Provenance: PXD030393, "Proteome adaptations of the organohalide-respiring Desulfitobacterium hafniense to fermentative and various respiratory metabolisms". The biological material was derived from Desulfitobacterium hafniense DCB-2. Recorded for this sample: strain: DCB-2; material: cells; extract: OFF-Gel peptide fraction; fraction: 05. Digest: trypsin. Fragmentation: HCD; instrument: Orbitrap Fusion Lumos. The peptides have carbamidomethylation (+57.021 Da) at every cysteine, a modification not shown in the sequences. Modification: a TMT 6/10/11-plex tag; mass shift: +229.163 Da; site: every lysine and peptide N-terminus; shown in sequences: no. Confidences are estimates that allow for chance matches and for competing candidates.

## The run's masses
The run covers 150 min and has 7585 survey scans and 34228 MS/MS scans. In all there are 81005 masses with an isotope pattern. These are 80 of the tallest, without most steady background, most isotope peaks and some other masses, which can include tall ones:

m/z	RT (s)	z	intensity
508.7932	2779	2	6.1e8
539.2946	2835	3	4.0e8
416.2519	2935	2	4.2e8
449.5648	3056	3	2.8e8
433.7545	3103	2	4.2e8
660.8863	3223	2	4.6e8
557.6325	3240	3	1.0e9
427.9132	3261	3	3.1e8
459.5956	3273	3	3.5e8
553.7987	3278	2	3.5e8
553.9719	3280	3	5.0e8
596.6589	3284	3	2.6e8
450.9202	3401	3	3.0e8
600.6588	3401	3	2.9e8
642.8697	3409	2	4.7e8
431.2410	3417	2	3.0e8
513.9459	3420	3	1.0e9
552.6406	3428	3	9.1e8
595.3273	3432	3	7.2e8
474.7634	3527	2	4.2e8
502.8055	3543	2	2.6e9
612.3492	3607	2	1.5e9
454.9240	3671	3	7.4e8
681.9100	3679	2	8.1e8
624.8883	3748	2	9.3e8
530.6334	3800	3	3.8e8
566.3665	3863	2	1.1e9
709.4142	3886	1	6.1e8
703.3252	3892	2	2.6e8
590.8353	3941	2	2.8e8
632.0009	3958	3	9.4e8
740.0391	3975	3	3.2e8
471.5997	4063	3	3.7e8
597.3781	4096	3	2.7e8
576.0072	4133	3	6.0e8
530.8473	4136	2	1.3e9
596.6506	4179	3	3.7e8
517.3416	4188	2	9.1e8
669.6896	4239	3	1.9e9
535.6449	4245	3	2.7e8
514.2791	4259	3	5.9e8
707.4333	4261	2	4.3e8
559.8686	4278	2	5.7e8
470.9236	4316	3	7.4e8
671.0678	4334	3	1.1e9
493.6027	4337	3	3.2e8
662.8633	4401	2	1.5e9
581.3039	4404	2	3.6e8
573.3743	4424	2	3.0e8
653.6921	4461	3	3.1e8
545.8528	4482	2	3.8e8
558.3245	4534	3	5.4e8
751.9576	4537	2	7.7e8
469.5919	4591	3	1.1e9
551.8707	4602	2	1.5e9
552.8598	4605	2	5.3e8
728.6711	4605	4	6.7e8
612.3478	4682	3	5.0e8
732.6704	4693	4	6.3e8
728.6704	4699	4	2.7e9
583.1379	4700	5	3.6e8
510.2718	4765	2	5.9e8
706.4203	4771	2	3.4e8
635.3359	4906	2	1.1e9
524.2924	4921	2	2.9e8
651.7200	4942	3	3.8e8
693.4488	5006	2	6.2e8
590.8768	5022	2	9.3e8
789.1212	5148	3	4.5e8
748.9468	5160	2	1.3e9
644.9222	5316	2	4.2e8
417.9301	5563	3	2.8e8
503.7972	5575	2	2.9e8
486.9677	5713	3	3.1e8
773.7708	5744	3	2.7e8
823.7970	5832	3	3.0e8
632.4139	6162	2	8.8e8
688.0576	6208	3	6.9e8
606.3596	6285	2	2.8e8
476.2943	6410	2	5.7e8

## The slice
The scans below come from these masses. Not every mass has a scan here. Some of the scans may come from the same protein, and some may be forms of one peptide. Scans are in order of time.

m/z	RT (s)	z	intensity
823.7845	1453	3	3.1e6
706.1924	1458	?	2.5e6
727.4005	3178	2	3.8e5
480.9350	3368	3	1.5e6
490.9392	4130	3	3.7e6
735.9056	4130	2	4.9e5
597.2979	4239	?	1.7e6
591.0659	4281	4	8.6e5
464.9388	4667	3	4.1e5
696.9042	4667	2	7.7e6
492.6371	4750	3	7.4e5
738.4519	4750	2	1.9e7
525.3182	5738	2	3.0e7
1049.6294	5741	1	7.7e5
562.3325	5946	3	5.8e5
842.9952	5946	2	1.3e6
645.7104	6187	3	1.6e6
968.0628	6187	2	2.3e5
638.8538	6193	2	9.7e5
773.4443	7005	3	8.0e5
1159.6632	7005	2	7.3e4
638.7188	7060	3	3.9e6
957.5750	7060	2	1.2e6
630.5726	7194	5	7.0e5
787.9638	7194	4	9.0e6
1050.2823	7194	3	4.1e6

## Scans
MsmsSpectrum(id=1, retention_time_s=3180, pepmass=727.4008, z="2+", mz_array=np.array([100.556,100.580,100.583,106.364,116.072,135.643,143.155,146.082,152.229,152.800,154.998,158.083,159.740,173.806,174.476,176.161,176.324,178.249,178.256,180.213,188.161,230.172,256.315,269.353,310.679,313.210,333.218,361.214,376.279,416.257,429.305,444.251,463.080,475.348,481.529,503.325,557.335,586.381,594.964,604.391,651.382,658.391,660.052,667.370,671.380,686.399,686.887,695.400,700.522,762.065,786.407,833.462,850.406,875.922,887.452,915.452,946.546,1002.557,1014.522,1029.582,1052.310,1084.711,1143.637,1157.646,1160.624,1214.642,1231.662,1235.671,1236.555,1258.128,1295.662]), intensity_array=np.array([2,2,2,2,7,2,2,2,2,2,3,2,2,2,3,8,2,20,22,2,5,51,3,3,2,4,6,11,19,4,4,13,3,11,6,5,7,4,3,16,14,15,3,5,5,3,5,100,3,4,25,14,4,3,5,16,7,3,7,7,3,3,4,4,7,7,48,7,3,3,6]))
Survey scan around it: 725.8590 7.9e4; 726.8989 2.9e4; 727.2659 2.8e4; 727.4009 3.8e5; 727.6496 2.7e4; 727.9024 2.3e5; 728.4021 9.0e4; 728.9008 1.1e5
Assignments:
| m/z | ion |
|---|---|
| 230.17 | whole tag |
| 333.22 | a1 |
| 361.21 | b1 |
| 376.28 | y1 |
| 444.25 | b2-CH4SO |
| 475.35 | y2 |
| 557.34 | b3-CH4SO |
| 586.38 | y3-H2O |
| 604.39 | y3 |
| 671.38 | b4-CH4SO |
| 695.40 | parent-CH4SO++ |
| 786.41 | b5-CH4SO |
| 833.46 | y5 |
| 850.41 | b5 |
| 915.45 | b6-CH4SO |
| 946.55 | y6 |
| 1014.52 | b7-CH4SO |
| 1029.58 | y7-CH4SO |
Possible peptides:
#1 MM[+15.9949]INDEVK	85%
Source protein: Pyridoxamine 5'-phosphate oxidase-related FMN-binding (Dhaf_0013, B8FXX7)

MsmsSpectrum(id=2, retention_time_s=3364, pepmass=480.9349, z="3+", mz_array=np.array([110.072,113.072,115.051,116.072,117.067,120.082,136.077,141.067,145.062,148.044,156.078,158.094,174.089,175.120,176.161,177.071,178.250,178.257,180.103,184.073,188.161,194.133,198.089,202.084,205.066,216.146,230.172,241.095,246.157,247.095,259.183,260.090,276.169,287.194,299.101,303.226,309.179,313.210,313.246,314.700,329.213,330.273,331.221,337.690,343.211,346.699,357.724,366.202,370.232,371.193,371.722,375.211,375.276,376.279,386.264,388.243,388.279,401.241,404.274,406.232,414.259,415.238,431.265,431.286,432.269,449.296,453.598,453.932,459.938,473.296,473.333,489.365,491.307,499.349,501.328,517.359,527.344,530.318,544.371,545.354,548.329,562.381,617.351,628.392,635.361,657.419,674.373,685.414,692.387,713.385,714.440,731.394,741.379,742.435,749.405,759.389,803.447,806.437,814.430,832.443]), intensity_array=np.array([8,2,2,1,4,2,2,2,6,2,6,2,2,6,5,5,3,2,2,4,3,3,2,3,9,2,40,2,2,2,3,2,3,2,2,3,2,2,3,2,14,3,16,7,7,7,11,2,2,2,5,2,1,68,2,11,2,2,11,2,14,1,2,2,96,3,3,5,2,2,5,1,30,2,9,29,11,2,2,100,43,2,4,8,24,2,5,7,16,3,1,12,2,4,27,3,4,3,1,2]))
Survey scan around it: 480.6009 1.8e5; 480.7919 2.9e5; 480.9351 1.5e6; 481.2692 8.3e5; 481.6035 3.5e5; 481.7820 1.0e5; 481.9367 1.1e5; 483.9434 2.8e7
Assignments:
| m/z | ion |
|---|---|
| 115.05 | internal-GG |
| 117.07 | internal-GS-CO |
| 145.06 | internal-GS |
| 177.07 | internal-M[+15.9949]G-CO |
| 184.07 | internal-GGS-H2O |
| 202.08 | internal-GGS |
| 205.07 | internal-M[+15.9949]G |
| 230.17 | whole tag |
| 246.16 | y2++ |
| 260.09 | internal-SGD |
| 303.23 | a1 |
| 309.18 | y4-H2O++ |
| 331.22 | b1 |
| 337.69 | y5-H2O++ |
| 346.70 | y5++ |
| 366.20 | y6-H2O++ |
| 375.21 | y6++ |
| 376.28 | y1 |
| 404.27 | a2 |
| 414.26 | b2-H2O |
| 432.27 | b2 |
| 473.30 | y2-H2O |
| 491.31 | y2 |
| 517.36 | a3 |
| 527.34 | b3-H2O |
| 530.32 | y3-H2O |
| 545.35 | b3 |
| 548.33 | y3 |
| 617.35 | y4-H2O |
| 628.39 | b4-CH4SO |
| 635.36 | y4 |
| 685.41 | b5-CH4SO |
| 692.39 | b4 |
| 742.44 | b6-CH4SO |
| 806.44 | b6 |
| 832.44 | y7-CH4SO |
Possible peptides:
#1 TTIM[+15.9949]GGSGDK	99%
Source protein: 60 kDa chaperonin (Dhaf_0740, B8FW18)

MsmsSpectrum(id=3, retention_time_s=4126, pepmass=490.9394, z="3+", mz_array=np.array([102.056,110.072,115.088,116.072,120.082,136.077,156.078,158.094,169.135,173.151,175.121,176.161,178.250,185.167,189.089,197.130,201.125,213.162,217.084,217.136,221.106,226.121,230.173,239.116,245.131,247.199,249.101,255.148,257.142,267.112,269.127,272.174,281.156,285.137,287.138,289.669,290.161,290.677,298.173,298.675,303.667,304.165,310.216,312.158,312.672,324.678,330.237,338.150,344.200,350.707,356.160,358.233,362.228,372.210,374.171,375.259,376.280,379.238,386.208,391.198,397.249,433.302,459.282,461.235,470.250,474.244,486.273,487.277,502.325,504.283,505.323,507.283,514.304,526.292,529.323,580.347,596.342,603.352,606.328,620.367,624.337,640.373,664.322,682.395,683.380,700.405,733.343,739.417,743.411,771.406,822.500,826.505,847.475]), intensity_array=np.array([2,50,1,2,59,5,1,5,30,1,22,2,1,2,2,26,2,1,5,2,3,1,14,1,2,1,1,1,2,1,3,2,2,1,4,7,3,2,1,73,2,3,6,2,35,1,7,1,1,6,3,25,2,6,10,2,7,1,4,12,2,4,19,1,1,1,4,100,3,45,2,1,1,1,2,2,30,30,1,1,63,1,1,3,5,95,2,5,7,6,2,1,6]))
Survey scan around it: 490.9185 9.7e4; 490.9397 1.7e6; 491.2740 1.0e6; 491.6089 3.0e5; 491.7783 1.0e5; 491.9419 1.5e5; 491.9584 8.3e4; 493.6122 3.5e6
Assignments:
| m/z | ion |
|---|---|
| 102.06 | E immonium |
| 110.07 | H immonium |
| 120.08 | F immonium |
| 158.09 | y1-NH3 |
| 169.14 | internal-PV-CO |
| 175.12 | y1 |
| 185.17 | internal-VI-CO |
| 189.09 | internal-SE-CO |
| 197.13 | internal-PV |
| 201.13 | internal-IS |
| 213.16 | internal-VI |
| 217.08 | internal-SE |
| 217.14 | internal-FP-CO |
| 230.17 | whole tag |
| 239.12 | internal-EH-CO |
| 245.13 | internal-FP |
| 249.10 | internal-EH-H2O |
| 257.14 | internal-HF-CO |
| 267.11 | internal-EH |
| 285.14 | internal-HF |
| 287.14 | y2-NH3 |
| 303.67 | b3-H2O++ |
| 304.17 | y2 |
| 310.22 | internal-PVI |
| 312.67 | b3++ |
| 330.24 | a1 |
| 344.20 | internal-FPV |
| 350.71 | y6++ |
| 358.23 | b1 |
| 374.17 | y3-NH3 |
| 386.21 | b4++ |
| 391.20 | y3 |
| 397.25 | internal-PVIS |
| 459.28 | a2 |
| 470.25 | b2-NH3 |
| 486.27 | y4-H2O |
| 487.28 | b2 |
| 504.28 | y4 |
| 526.29 | internal-PVISE |
| 596.34 | a3 |
| 603.35 | y5 |
| 606.33 | b3-H2O |
| 624.34 | b3 |
| 682.40 | y6-H2O |
| 683.38 | y6-NH3 |
| 700.41 | y6 |
| 743.41 | a4 |
| 771.41 | b4 |
| 847.48 | y7 |
Possible peptides:
#1 QEHFPVISER	99%
Source protein: Uncharacterized protein (Dhaf_0672, B8FVV1)

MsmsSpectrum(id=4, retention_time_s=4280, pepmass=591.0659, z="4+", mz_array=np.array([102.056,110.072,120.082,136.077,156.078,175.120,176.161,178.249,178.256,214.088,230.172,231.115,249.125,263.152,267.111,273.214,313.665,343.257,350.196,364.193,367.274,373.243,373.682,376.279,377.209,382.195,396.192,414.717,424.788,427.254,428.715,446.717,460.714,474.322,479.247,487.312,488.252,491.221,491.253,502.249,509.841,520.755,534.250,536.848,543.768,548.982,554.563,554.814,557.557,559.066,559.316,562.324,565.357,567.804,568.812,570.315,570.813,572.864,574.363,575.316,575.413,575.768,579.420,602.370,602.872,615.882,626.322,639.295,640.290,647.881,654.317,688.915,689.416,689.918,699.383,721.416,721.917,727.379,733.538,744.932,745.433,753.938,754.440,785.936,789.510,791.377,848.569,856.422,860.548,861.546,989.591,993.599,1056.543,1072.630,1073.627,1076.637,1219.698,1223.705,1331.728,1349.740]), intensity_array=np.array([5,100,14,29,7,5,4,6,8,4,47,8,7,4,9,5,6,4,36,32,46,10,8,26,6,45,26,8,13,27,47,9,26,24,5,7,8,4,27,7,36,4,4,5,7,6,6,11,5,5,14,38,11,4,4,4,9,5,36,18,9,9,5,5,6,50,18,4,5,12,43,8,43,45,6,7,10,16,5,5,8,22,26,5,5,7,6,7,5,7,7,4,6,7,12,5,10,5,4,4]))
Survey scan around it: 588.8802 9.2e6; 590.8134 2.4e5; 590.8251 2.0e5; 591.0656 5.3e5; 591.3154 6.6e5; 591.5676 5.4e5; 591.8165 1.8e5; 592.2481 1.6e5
Assignments:
| m/z | ion |
|---|---|
| 102.06 | E immonium |
| 110.07 | H immonium |
| 120.08 | F immonium |
| 136.08 | Y immonium |
| 230.17 | whole tag |
| 367.27 | y2++ |
| 376.28 | y1 |
| 377.21 | b1 |
| 396.19 | b4++ |
| 424.79 | y3++ |
| 427.25 | b2-CH4SO |
| 460.71 | b5++ |
| 474.32 | y4++ |
| 491.25 | b2 |
| 509.84 | y5++ |
| 534.25 | b6++ |
| 565.36 | y6-H2O++ |
| 574.36 | y6++ |
| 615.88 | y7-CH4SO++ |
| 626.32 | a3 |
| 647.88 | y7++ |
| 654.32 | b3 |
| 689.42 | y8-CH4SO++ |
| 689.92 | y8-CH4SO++ iso1 |
| 721.42 | y8++ |
| 721.92 | y8++ iso1 |
| 727.38 | b4-CH4SO |
| 733.54 | y2 |
| 753.94 | y9-CH4SO++ |
| 754.44 | y9-CH4SO++ iso1 |
| 785.94 | y9++ |
| 791.38 | b4 |
| 848.57 | y3 |
| 856.42 | b5-CH4SO |
Possible peptides:
#1 M[+15.9949]NYHEFM[+15.9949]EAVDKK	99%
Source protein: Uncharacterized protein (Dhaf_0672, B8FVV1)

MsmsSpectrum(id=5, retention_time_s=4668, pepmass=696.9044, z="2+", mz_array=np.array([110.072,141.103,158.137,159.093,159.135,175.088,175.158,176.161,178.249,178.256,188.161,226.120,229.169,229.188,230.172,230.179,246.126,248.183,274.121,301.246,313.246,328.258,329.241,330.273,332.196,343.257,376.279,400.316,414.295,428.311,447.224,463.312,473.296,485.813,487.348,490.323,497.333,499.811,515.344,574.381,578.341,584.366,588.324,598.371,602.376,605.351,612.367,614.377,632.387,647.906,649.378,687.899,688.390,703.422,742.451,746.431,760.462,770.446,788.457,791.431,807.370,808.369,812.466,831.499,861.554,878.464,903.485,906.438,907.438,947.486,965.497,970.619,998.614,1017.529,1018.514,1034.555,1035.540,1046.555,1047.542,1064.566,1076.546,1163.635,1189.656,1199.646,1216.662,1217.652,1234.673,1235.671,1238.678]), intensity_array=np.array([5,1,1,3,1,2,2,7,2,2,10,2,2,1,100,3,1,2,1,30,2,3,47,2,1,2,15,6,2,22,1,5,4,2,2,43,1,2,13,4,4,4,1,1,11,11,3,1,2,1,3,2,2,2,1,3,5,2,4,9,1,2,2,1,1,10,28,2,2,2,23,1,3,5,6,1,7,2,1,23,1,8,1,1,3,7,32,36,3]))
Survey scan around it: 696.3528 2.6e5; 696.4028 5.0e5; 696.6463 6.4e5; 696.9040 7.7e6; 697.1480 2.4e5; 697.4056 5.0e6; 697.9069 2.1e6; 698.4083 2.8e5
Assignments:
| m/z | ion |
|---|---|
| 159.09 | W immonium |
| 230.17 | whole tag |
| 246.13 | internal-SW-CO |
| 274.12 | internal-SW |
| 301.25 | a1 |
| 329.24 | b1 |
| 376.28 | y1 |
| 400.32 | a2 |
| 428.31 | b2 |
| 473.30 | y2-NH3 |
| 487.35 | a3 |
| 490.32 | y2 |
| 497.33 | b3-H2O |
| 515.34 | b3 |
| 574.38 | a4 |
| 584.37 | b4-H2O |
| 588.32 | y3-NH3 |
| 602.38 | b4 |
| 605.35 | y3 |
| 687.90 | parent-H2O++ |
| 688.39 | parent-NH3++ |
| 760.46 | a5 |
| 770.45 | b5-H2O |
| 788.46 | b5 |
| 791.43 | y4 |
| 878.46 | y5 |
| 903.49 | b6 |
| 947.49 | y6-H2O |
| 965.50 | y6 |
| 1017.53 | b7 |
| 1046.56 | y7-H2O |
| 1047.54 | y7-NH3 |
| 1064.57 | y7 |
Possible peptides:
#1 VVSSWDNK	99%
Source protein: 60 kDa chaperonin (Dhaf_0740, B8FW18)

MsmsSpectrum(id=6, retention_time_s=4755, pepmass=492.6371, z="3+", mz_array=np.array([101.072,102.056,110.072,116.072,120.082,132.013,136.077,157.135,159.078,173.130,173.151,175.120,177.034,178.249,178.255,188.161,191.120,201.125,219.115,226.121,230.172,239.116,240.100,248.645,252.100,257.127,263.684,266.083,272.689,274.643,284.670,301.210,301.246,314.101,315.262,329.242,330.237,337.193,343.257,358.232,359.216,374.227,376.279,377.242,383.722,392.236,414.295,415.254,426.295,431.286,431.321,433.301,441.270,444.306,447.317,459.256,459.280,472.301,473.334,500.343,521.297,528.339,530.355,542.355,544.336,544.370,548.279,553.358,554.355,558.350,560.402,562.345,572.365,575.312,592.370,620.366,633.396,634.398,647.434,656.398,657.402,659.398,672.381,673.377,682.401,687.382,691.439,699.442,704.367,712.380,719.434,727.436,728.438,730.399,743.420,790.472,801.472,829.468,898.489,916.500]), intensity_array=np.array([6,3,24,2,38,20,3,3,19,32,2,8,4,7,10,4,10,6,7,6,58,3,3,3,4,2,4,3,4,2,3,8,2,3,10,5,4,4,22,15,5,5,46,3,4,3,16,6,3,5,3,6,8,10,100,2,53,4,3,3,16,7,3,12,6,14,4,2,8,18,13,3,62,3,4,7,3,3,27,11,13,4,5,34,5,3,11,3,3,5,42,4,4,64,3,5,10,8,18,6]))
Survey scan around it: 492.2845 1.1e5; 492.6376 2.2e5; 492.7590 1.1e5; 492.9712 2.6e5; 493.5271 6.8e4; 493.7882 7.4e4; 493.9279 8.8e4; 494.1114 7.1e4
Assignments:
| m/z | ion |
|---|---|
| 230.17 | whole tag |
| 315.26 | a1 |
| 343.26 | b1 |
| 376.28 | y1 |
| 426.30 | b2-H2O |
| 444.31 | b2 |
| 447.32 | y2 |
| 530.36 | a3 |
| 558.35 | b3 |
| 560.40 | y3 |
| 647.43 | y4 |
| 673.38 | b4 |
| 730.40 | b5 |
| 801.47 | a6 |
| 829.47 | b6 |
| 898.49 | b7-H2O |
| 916.50 | b7 |
Possible peptides:
#1 ITNDGVSIAK	99%
Source protein: 60 kDa chaperonin (Dhaf_0740, B8FW18)

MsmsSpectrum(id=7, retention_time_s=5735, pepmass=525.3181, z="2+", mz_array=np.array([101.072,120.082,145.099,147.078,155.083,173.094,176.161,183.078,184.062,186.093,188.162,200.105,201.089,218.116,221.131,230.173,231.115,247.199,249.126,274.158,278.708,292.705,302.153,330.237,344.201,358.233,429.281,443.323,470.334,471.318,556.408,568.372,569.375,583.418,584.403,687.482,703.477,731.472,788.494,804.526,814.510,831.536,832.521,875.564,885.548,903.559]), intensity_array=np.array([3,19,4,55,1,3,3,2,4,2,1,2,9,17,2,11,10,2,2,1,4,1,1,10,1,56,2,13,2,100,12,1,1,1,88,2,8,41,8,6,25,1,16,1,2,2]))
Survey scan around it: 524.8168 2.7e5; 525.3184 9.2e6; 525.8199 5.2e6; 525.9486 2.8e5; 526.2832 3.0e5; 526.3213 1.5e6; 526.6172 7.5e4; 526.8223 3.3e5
Assignments:
| m/z | ion |
|---|---|
| 101.07 | Q immonium |
| 120.08 | F immonium |
| 145.10 | internal-TA-CO |
| 147.08 | y1 |
| 155.08 | internal-TA-H2O |
| 173.09 | internal-TA |
| 200.11 | y2-H2O |
| 201.09 | y2-NH3 |
| 218.12 | y2 |
| 221.13 | internal-FT-CO |
| 230.17 | whole tag |
| 231.12 | internal-FT-H2O |
| 249.13 | internal-FT |
| 330.24 | a1 |
| 358.23 | b1 |
| 443.32 | a2 |
| 471.32 | b2 |
| 556.41 | a3 |
| 584.40 | b3 |
| 703.48 | a4 |
| 731.47 | b4 |
| 804.53 | a5 |
| 814.51 | b5-H2O |
| 832.52 | b5 |
| 875.56 | a6 |
| 885.55 | b6-H2O |
| 903.56 | b6 |
Possible peptides:
#1 QLIFTAQ	99%
Source protein: Pyridoxamine 5'-phosphate oxidase-related FMN-binding (Dhaf_0013, B8FXX7)

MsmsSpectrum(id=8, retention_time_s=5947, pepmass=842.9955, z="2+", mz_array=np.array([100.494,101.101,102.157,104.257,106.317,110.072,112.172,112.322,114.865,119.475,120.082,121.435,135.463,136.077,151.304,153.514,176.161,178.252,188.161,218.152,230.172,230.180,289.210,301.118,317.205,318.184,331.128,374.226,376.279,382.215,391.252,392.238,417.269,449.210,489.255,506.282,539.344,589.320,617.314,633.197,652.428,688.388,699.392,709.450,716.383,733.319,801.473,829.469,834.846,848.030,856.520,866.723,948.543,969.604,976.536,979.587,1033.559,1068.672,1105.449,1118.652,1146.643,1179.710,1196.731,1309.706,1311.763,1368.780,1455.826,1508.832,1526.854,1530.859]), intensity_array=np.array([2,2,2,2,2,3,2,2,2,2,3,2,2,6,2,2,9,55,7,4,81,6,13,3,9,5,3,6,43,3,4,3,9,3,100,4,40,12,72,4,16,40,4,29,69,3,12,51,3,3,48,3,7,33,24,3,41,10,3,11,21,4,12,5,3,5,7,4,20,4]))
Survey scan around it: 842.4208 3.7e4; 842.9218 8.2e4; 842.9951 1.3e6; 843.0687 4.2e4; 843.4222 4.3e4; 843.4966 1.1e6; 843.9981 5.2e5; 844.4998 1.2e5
Assignments:
| m/z | ion |
|---|---|
| 120.08 | F immonium |
| 136.08 | Y immonium |
| 230.17 | whole tag |
| 289.21 | a1 |
| 301.12 | internal-GDQ |
| 317.21 | b1 |
| 318.18 | internal-IFG |
| 374.23 | b2 |
| 376.28 | y1 |
| 489.26 | b3 |
| 539.34 | y2 |
| 589.32 | a4 |
| 617.31 | b4 |
| 652.43 | y3 |
| 688.39 | a5 |
| 709.45 | y4 |
| 716.38 | b5 |
| 801.47 | a6 |
| 829.47 | b6 |
| 856.52 | y5 |
| 948.54 | a7 |
| 969.60 | y6 |
| 976.54 | b7 |
| 1033.56 | b8 |
| 1068.67 | y7 |
| 1118.65 | a9 |
| 1146.64 | b9 |
| 1179.71 | y8-NH3 |
| 1196.73 | y8 |
| 1309.71 | b10 |
| 1311.76 | y9 |
| 1368.78 | y10 |
Possible peptides:
#1 SGDQVIFGIYK	99%
Source protein: Pyridoxamine 5'-phosphate oxidase-related FMN-binding (Dhaf_0013, B8FXX7)

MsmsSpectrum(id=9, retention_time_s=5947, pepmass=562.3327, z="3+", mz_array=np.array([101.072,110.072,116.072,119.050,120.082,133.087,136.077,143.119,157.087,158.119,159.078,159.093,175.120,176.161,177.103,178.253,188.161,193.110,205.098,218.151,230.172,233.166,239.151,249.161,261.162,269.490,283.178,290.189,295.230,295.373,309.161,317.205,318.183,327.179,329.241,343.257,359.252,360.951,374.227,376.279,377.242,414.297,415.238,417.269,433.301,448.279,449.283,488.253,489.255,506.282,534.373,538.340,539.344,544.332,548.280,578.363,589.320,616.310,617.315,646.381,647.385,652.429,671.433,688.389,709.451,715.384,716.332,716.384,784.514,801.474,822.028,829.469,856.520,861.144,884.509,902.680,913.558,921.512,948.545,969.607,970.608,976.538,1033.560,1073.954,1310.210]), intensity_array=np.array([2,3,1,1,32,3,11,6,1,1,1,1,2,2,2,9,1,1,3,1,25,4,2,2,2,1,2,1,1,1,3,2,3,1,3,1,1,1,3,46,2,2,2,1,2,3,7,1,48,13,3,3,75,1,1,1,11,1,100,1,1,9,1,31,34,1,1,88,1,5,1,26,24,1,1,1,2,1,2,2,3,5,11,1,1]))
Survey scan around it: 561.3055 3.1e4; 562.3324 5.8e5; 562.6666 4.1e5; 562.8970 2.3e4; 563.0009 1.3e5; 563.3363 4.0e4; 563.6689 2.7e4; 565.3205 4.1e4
The same neutral mass as scan 8, at another charge and at about the same time. Recurring here: that scan's b7, b8, y1, y2, y3, y4, y5 and y6.
Assignments:
| m/z | ion |
|---|---|
| 101.07 | Q immonium |
| 120.08 | F immonium |
| 136.08 | Y immonium |
| 177.10 | internal-FG-CO |
| 205.10 | internal-FG |
| 230.17 | whole tag |
| 233.17 | internal-IF-CO |
| 261.16 | internal-IF |
| 317.21 | b1 |
| 318.18 | internal-IFG |
| 359.25 | y1-NH3 |
| 374.23 | b2 |
| 376.28 | y1 |
| 489.26 | b3 |
| 539.34 | y2 |
| 589.32 | a4 |
| 617.32 | b4 |
| 647.39 | y9-H2O++ |
| 652.43 | y3 |
| 688.39 | a5 |
| 709.45 | y4 |
| 716.38 | b5 |
| 801.47 | a6 |
| 829.47 | b6 |
| 856.52 | y5 |
| 948.55 | a7 |
| 969.61 | y6 |
| 976.54 | b7 |
| 1033.56 | b8 |
Possible peptides:
#1 SGDQVIFGIYK	99%
Source protein: Pyridoxamine 5'-phosphate oxidase-related FMN-binding (Dhaf_0013, B8FXX7)

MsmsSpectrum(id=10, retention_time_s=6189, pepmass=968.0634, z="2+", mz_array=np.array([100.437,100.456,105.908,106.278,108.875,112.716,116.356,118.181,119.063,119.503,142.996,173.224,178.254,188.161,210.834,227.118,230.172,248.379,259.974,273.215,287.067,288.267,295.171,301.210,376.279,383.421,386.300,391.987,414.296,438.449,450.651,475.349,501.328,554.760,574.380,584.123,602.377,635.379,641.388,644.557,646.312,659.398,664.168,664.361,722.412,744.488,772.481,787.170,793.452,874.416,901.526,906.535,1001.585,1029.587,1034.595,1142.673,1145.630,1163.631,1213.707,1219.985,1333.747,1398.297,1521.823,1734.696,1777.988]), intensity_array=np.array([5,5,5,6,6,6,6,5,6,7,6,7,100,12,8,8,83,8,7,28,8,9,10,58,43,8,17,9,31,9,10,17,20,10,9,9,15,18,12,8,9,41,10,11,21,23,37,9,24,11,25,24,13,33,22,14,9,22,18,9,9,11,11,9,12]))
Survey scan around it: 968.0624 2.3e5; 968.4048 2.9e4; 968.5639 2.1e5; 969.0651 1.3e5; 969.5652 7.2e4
Assignments:
| m/z | ion |
|---|---|
| 230.17 | whole tag |
| 273.22 | a1 |
| 301.21 | b1 |
| 376.28 | y1 |
| 386.30 | a2 |
| 414.30 | b2 |
| 475.35 | y2 |
| 501.33 | b3 |
| 574.38 | a4 |
| 602.38 | b4 |
| 635.38 | y3 |
| 641.39 | b5-H2O |
| 659.40 | b5 |
| 722.41 | y4 |
| 744.49 | a6 |
| 772.48 | b6 |
| 793.45 | y5 |
| 901.53 | b7 |
| 906.54 | y6 |
| 1029.59 | b8 |
| 1034.60 | y7 |
| 1142.67 | b9 |
| 1145.63 | y8-H2O |
| 1163.63 | y8 |
| 1213.71 | b10 |
| 1333.75 | y10 |
| 1521.82 | y12 |
Possible peptides:
#1 ALSTGIEQLASCVK	99%
Source protein: 60 kDa chaperonin (Dhaf_0740, B8FW18)

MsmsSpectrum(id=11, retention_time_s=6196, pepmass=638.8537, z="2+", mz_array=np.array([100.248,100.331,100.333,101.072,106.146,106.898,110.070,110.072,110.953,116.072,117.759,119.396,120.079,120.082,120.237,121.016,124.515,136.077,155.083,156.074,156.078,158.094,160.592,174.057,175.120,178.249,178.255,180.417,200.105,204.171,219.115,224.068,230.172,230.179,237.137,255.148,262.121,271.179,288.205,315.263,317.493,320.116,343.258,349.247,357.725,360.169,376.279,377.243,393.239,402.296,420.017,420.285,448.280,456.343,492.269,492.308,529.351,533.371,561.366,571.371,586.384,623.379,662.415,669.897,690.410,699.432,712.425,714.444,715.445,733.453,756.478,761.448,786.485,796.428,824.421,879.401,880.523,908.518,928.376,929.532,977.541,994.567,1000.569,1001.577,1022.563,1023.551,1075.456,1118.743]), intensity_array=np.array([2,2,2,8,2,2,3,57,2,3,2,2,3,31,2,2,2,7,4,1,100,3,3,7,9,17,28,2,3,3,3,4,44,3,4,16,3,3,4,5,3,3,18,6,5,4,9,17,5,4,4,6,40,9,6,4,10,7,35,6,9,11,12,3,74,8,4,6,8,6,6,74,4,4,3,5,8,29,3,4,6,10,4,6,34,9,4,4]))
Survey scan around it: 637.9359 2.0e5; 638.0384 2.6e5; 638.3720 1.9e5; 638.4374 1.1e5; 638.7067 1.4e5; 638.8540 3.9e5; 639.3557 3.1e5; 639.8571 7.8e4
Assignments:
| m/z | ion |
|---|---|
| 110.07 | H immonium |
| 120.08 | F immonium |
| 156.08 | y1 |
| 219.12 | internal-AF |
| 230.17 | whole tag |
| 237.14 | y2-H2O |
| 255.15 | y2 |
| 262.12 | internal-FN |
| 349.25 | a1 |
| 377.24 | b1 |
| 420.29 | a2 |
| 448.28 | b2 |
| 533.37 | a3 |
| 561.37 | b3 |
| 662.42 | a4 |
| 690.41 | b4 |
| 733.45 | a5 |
| 761.45 | b5 |
| 880.52 | a6 |
| 908.52 | b6 |
| 994.57 | a7 |
| 1022.56 | b7 |
Possible peptides:
#1 FALEAFNVH	99%
Source protein: Stage 0 sporulation protein A homolog (Dhaf_4304, B8FUN9)

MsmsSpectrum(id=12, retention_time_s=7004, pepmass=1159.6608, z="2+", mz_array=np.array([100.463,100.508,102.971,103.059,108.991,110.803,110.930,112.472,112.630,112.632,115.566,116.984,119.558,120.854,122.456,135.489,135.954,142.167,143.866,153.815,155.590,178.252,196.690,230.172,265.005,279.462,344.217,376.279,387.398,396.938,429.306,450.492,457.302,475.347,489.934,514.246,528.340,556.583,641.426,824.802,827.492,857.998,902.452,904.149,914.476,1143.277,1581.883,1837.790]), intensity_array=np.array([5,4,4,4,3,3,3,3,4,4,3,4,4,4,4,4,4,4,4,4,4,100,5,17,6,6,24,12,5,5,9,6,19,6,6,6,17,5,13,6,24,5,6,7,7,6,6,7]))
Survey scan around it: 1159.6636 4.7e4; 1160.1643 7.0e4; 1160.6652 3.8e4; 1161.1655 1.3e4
Assignments:
| m/z | ion |
|---|---|
| 230.17 | whole tag |
| 344.22 | b1 |
| 376.28 | y1 |
| 429.31 | a2 |
| 457.30 | b2 |
| 475.35 | y2 |
| 528.34 | b3 |
| 641.43 | b4 |
| 827.49 | b6 |
Possible peptides:
#1 NIALADPFQNLGCSIVK	90%
Source protein: 60 kDa chaperonin (Dhaf_0740, B8FW18)

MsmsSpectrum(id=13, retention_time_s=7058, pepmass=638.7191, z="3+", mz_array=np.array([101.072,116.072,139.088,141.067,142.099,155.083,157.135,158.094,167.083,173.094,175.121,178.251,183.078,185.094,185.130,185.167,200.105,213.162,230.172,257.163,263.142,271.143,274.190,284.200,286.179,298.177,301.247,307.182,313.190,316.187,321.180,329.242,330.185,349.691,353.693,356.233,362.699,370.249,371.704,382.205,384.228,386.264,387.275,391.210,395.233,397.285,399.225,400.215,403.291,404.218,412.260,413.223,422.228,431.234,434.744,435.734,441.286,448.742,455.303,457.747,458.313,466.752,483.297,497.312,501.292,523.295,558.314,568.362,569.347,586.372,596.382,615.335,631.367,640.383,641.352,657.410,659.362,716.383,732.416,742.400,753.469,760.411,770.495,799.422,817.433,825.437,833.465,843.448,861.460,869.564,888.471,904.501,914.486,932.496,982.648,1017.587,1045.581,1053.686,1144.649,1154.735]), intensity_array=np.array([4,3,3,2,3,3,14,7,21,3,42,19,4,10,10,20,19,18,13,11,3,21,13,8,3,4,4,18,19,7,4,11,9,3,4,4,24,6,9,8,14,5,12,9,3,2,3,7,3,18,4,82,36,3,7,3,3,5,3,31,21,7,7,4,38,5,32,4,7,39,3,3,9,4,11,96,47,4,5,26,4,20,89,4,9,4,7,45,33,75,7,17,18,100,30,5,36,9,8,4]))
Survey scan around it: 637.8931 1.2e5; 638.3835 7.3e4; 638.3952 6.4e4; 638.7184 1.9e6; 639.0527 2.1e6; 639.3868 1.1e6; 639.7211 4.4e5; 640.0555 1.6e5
Assignments:
| m/z | ion |
|---|---|
| 101.07 | Q immonium |
| 155.08 | internal-TA-H2O |
| 157.14 | internal-AI-CO |
| 158.09 | y1-NH3 |
| 173.09 | internal-TA |
| 175.12 | y1 |
| 185.13 | internal-AI |
| 185.17 | internal-IV-CO |
| 200.11 | internal-AQ |
| 213.16 | internal-IV |
| 230.17 | whole tag |
| 257.16 | y2-NH3 |
| 271.14 | internal-AQA |
| 274.19 | y2 |
| 284.20 | internal-AIV |
| 286.18 | internal-TAI |
| 301.25 | a1 |
| 313.19 | internal-LAQ |
| 329.24 | b1 |
| 370.25 | y3-NH3 |
| 384.23 | internal-LAQA |
| 386.26 | b2 |
| 387.28 | y3 |
| 397.29 | internal-AIVL |
| 412.26 | internal-VLAQ |
| 441.29 | y4-NH3 |
| 458.31 | y4 |
| 501.29 | b3 |
| 558.31 | b4 |
| 569.35 | y5-NH3 |
| 586.37 | y5 |
| 631.37 | a5 |
| 640.38 | y6-NH3 |
| 641.35 | b5-H2O |
| 657.41 | y6 |
| 659.36 | b5 |
| 732.42 | a6 |
| 742.40 | b6-H2O |
| 753.47 | y7-NH3 |
| 760.41 | b6 |
| 770.50 | y7 |
| 833.47 | a7 |
| 843.45 | b7-H2O |
| 861.46 | b7 |
| 869.56 | y8 |
| 904.50 | a8 |
| 914.49 | b8-H2O |
| 932.50 | b8 |
| 982.65 | y9 |
| 1017.59 | a9 |
| 1045.58 | b9 |
| 1053.69 | y10 |
| 1144.65 | b10 |
| 1154.74 | y11 |
Possible peptides:
#1 VGDGTTTAIVLAQALVR	99%
Source protein: 60 kDa chaperonin (Dhaf_0740, B8FW18)

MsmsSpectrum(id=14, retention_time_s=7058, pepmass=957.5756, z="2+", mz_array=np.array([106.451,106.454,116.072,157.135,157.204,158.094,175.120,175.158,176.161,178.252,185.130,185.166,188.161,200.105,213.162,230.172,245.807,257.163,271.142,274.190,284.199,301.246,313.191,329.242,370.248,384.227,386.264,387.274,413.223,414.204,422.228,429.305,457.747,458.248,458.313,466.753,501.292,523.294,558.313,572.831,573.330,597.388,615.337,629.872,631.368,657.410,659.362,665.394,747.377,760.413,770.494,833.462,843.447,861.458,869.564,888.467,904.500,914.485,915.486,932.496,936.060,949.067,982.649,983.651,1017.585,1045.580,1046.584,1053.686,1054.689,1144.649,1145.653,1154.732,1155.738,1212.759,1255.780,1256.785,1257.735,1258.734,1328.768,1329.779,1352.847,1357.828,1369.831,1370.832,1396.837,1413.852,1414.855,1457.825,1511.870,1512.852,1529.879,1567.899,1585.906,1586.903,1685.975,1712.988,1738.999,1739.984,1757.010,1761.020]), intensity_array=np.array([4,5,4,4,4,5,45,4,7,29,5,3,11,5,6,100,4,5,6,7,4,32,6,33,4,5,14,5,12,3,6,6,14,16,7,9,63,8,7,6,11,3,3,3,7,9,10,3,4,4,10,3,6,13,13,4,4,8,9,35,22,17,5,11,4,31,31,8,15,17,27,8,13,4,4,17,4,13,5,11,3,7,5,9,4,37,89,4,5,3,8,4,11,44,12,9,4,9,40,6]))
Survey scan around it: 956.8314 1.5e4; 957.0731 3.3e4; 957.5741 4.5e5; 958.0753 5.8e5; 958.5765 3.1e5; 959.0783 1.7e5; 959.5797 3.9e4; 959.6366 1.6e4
The same neutral mass as scan 13, at another charge and at about the same time. The peaks in common include scan 13's y3, y4, y6, y7, y8, y9, y10 and y11.
Assignments:
| m/z | ion |
|---|---|
| 158.09 | y1-NH3 |
| 175.12 | y1 |
| 230.17 | whole tag |
| 257.16 | y2-NH3 |
| 271.14 | internal-AQA |
| 274.19 | y2 |
| 284.20 | internal-AIV |
| 301.25 | a1 |
| 313.19 | internal-LAQ |
| 329.24 | b1 |
| 370.25 | y3-NH3 |
| 384.23 | internal-LAQA |
| 386.26 | b2 |
| 387.27 | y3 |
| 458.31 | y4 |
| 501.29 | b3 |
| 558.31 | b4 |
| 631.37 | a5 |
| 657.41 | y6 |
| 659.36 | b5 |
| 760.41 | b6 |
| 770.49 | y7 |
| 833.46 | a7 |
| 843.45 | b7-H2O |
| 861.46 | b7 |
| 869.56 | y8 |
| 904.50 | a8 |
| 914.49 | b8-H2O |
| 915.49 | b8-H2O iso1 |
| 932.50 | b8 |
| 949.07 | parent-NH3++ |
| 982.65 | y9 |
| 1017.59 | a9 |
| 1045.58 | b9 |
| 1046.58 | b9 iso1 |
| 1053.69 | y10 |
| 1144.65 | b10 |
| 1154.73 | y11 |
| 1255.78 | y12 |
| 1257.74 | b11 |
| 1328.77 | b12 |
| 1396.84 | y14-NH3 |
| 1413.85 | y14 |
| 1567.90 | y16-H2O |
| 1585.91 | y16 |
Possible peptides:
#1 VGDGTTTAIVLAQALVR	99%
Source protein: 60 kDa chaperonin (Dhaf_0740, B8FW18)

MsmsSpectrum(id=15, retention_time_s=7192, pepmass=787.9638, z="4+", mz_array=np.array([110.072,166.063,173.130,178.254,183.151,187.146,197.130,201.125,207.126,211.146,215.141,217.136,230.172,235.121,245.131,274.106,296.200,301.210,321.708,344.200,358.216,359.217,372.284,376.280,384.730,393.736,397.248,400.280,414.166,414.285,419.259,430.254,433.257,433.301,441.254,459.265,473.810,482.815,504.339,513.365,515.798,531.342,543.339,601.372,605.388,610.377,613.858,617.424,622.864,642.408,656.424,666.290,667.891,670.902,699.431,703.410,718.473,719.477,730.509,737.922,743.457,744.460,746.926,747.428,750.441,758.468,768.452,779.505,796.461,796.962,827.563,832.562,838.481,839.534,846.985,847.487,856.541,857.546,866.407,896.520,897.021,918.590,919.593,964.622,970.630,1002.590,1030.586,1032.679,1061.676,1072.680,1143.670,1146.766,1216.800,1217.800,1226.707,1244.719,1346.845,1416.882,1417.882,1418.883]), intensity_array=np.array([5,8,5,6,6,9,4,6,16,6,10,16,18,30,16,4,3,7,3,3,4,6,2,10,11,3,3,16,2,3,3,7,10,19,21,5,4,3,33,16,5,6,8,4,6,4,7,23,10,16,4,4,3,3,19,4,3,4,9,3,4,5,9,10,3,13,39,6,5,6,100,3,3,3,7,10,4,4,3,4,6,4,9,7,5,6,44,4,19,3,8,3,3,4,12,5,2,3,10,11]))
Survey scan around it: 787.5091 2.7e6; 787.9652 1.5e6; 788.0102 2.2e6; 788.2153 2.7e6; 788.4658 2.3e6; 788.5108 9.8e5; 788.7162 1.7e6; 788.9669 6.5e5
Assignments:
| m/z | ion |
|---|---|
| 110.07 | H immonium |
| 173.13 | internal-VT-CO |
| 183.15 | internal-PI-CO |
| 187.15 | internal-IT-CO |
| 197.13 | internal-IT-H2O |
| 201.13 | internal-VT |
| 207.13 | internal-PH-CO |
| 211.15 | internal-PI |
| 215.14 | internal-IT |
| 217.14 | internal-PF-CO |
| 230.17 | whole tag |
| 235.12 | internal-PH |
| 245.13 | internal-PF |
| 274.11 | internal-EGS |
| 301.21 | b1 |
| 358.22 | internal-PFI |
| 372.28 | a2 |
| 376.28 | y1 |
| 400.28 | b2 |
| 414.29 | y6++ |
| 433.30 | y2 |
| 459.27 | internal-PFIT |
| 482.82 | y7++ |
| 504.34 | y3 |
| 513.37 | b3 |
| 531.34 | y8++ |
| 601.37 | y10-H2O++ |
| 610.38 | y10++ |
| 617.42 | y4 |
| 642.41 | b4 |
| 667.89 | y11++ |
| 699.43 | b5 |
| 703.41 | y12++ |
| 730.51 | y5 |
| 737.92 | y13-H2O++ |
| 746.93 | y13++ |
| 747.43 | y13++ iso1 |
| 768.45 | b6-H2O |
| 796.46 | y14++ |
| 796.96 | y14++ iso1 |
| 827.56 | y6 |
| 846.99 | y15++ |
| 847.49 | y15++ iso1 |
| 896.52 | y16++ |
| 897.02 | y16++ iso1 |
| 964.62 | y7 |
| 1002.59 | a8 |
| 1030.59 | b8 |
| 1061.68 | y8 |
| 1143.67 | b9 |
| 1226.71 | b10-H2O |
| 1244.72 | b10 |
Possible peptides:
#1 AVIEGSPFITLVTVSADGTPHPIIAGK	99%
Source protein: Pyridoxamine 5'-phosphate oxidase-related FMN-binding (Dhaf_0013, B8FXX7)
Likely also present: EALLSLLTGAK (2+, m/z 787.51): b2 430.25, b3 543.34, y4 605.39, b4 656.42, y5 718.47, b5 743.46, b6 856.54, y7 918.59

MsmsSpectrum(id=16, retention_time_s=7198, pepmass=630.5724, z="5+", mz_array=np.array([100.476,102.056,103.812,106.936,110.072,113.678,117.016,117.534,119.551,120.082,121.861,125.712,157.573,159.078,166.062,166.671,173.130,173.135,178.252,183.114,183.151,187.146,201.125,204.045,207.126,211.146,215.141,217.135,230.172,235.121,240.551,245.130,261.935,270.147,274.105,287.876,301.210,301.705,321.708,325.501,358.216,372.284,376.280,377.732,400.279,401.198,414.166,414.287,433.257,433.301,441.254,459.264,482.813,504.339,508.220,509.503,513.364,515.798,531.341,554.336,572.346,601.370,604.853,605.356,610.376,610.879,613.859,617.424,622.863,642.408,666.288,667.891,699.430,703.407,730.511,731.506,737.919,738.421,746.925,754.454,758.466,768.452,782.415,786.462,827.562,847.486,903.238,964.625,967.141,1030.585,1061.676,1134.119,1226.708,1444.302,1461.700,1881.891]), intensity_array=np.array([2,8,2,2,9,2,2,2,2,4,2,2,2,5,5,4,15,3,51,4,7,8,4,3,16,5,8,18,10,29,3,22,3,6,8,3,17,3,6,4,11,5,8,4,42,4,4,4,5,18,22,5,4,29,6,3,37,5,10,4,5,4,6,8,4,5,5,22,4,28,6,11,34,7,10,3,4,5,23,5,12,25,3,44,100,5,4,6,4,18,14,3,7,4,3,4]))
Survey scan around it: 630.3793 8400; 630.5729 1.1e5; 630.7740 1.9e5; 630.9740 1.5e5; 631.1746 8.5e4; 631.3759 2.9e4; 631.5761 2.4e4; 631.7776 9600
The same neutral mass as scan 15, in a different charge state and at about the same time. Recurring here: scan 15's y7, y7++, y8, y8++, y10++, y11++, y12++ and y13++.
Assignments:
| m/z | ion |
|---|---|
| 102.06 | E immonium |
| 110.07 | H immonium |
| 120.08 | F immonium |
| 159.08 | internal-SA |
| 173.13 | internal-VT-CO |
| 183.11 | internal-VT-H2O |
| 183.15 | internal-PI-CO |
| 187.15 | internal-IT-CO |
| 201.13 | internal-VT |
| 207.13 | internal-PH-CO |
| 211.15 | internal-PI |
| 215.14 | internal-IT |
| 217.14 | internal-PF-CO |
| 230.17 | whole tag |
| 235.12 | internal-PH |
| 245.13 | internal-PF |
| 274.11 | internal-EGS |
| 301.21 | b1 |
| 358.22 | internal-PFI |
| 372.28 | a2 |
| 376.28 | y1 |
| 400.28 | b2 |
| 414.29 | y6++ |
| 433.30 | y2 |
| 459.26 | internal-PFIT |
| 482.81 | y7++ |
| 504.34 | y3 |
| 513.36 | b3 |
| 531.34 | y8++ |
| 572.35 | internal-PFITL |
| 601.37 | y10-H2O++ |
| 610.38 | y10++ |
| 610.88 | y10++ iso1 |
| 617.42 | y4 |
| 642.41 | b4 |
| 667.89 | y11++ |
| 699.43 | b5 |
| 703.41 | y12++ |
| 730.51 | y5 |
| 737.92 | y13-H2O++ |
| 738.42 | y13-H2O++ iso1 |
| 746.93 | y13++ |
| 758.47 | a6 |
| 768.45 | b6-H2O |
| 786.46 | b6 |
| 827.56 | y6 |
| 964.63 | y7 |
| 1030.59 | b8 |
| 1061.68 | y8 |
| 1226.71 | b10-H2O |
Possible peptides:
#1 AVIEGSPFITLVTVSADGTPHPIIAGK	99%
Source protein: Pyridoxamine 5'-phosphate oxidase-related FMN-binding (Dhaf_0013, B8FXX7)

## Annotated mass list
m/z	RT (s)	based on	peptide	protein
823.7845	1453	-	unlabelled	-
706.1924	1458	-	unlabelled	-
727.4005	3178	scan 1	MM[+15.9949]INDEVK	Pyridoxamine 5'-phosphate oxidase-related FMN-binding (B8FXX7)
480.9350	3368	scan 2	TTIM[+15.9949]GGSGDK	60 kDa chaperonin (B8FW18)
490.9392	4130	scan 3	QEHFPVISER	Uncharacterized protein (B8FVV1)
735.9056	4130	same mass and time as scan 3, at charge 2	QEHFPVISER	Uncharacterized protein (B8FVV1)
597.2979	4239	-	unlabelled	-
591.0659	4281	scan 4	M[+15.9949]NYHEFM[+15.9949]EAVDKK	Uncharacterized protein (B8FVV1)
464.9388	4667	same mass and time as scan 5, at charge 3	VVSSWDNK	60 kDa chaperonin (B8FW18)
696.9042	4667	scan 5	VVSSWDNK	60 kDa chaperonin (B8FW18)
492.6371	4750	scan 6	ITNDGVSIAK	60 kDa chaperonin (B8FW18)
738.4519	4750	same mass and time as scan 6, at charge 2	ITNDGVSIAK	60 kDa chaperonin (B8FW18)
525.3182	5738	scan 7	QLIFTAQ	Pyridoxamine 5'-phosphate oxidase-related FMN-binding (B8FXX7)
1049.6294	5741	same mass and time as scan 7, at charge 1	QLIFTAQ	Pyridoxamine 5'-phosphate oxidase-related FMN-binding (B8FXX7)
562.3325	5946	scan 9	SGDQVIFGIYK	Pyridoxamine 5'-phosphate oxidase-related FMN-binding (B8FXX7)
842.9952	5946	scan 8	SGDQVIFGIYK	Pyridoxamine 5'-phosphate oxidase-related FMN-binding (B8FXX7)
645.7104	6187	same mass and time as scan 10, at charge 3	ALSTGIEQLASCVK	60 kDa chaperonin (B8FW18)
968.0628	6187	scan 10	ALSTGIEQLASCVK	60 kDa chaperonin (B8FW18)
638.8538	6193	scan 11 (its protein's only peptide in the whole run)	FALEAFNVH	Stage 0 sporulation protein A homolog (B8FUN9) (rests on one peptide)
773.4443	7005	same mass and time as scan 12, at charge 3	NIALADPFQNLGCSIVK	60 kDa chaperonin (B8FW18)
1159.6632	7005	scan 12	NIALADPFQNLGCSIVK	60 kDa chaperonin (B8FW18)
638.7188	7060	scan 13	VGDGTTTAIVLAQALVR	60 kDa chaperonin (B8FW18)
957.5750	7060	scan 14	VGDGTTTAIVLAQALVR	60 kDa chaperonin (B8FW18)
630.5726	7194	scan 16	AVIEGSPFITLVTVSADGTPHPIIAGK	Pyridoxamine 5'-phosphate oxidase-related FMN-binding (B8FXX7)
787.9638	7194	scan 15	AVIEGSPFITLVTVSADGTPHPIIAGK	Pyridoxamine 5'-phosphate oxidase-related FMN-binding (B8FXX7)
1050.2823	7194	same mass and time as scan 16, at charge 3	AVIEGSPFITLVTVSADGTPHPIIAGK	Pyridoxamine 5'-phosphate oxidase-related FMN-binding (B8FXX7)

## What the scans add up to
- Scans 1, 7, 8, 9, 15 and 16: 4 peptides of Pyridoxamine 5'-phosphate oxidase-related FMN-binding (Dhaf_0013, B8FXX7). These scans cover residues 1-35, 39-49 and 89-95 of its 101 residues.
- Scans 2, 5, 6, 10, 12, 13 and 14: 6 peptides of 60 kDa chaperonin (Dhaf_0740, B8FW18). These scans cover residues 14-27, 48-74, 84-100, 202-209 and 328-337 of its 523 residues.
- Scans 3 and 4: 2 peptides of Uncharacterized protein (Dhaf_0672, B8FVV1). These scans cover residues 1-13 and 49-58 of its 552 residues.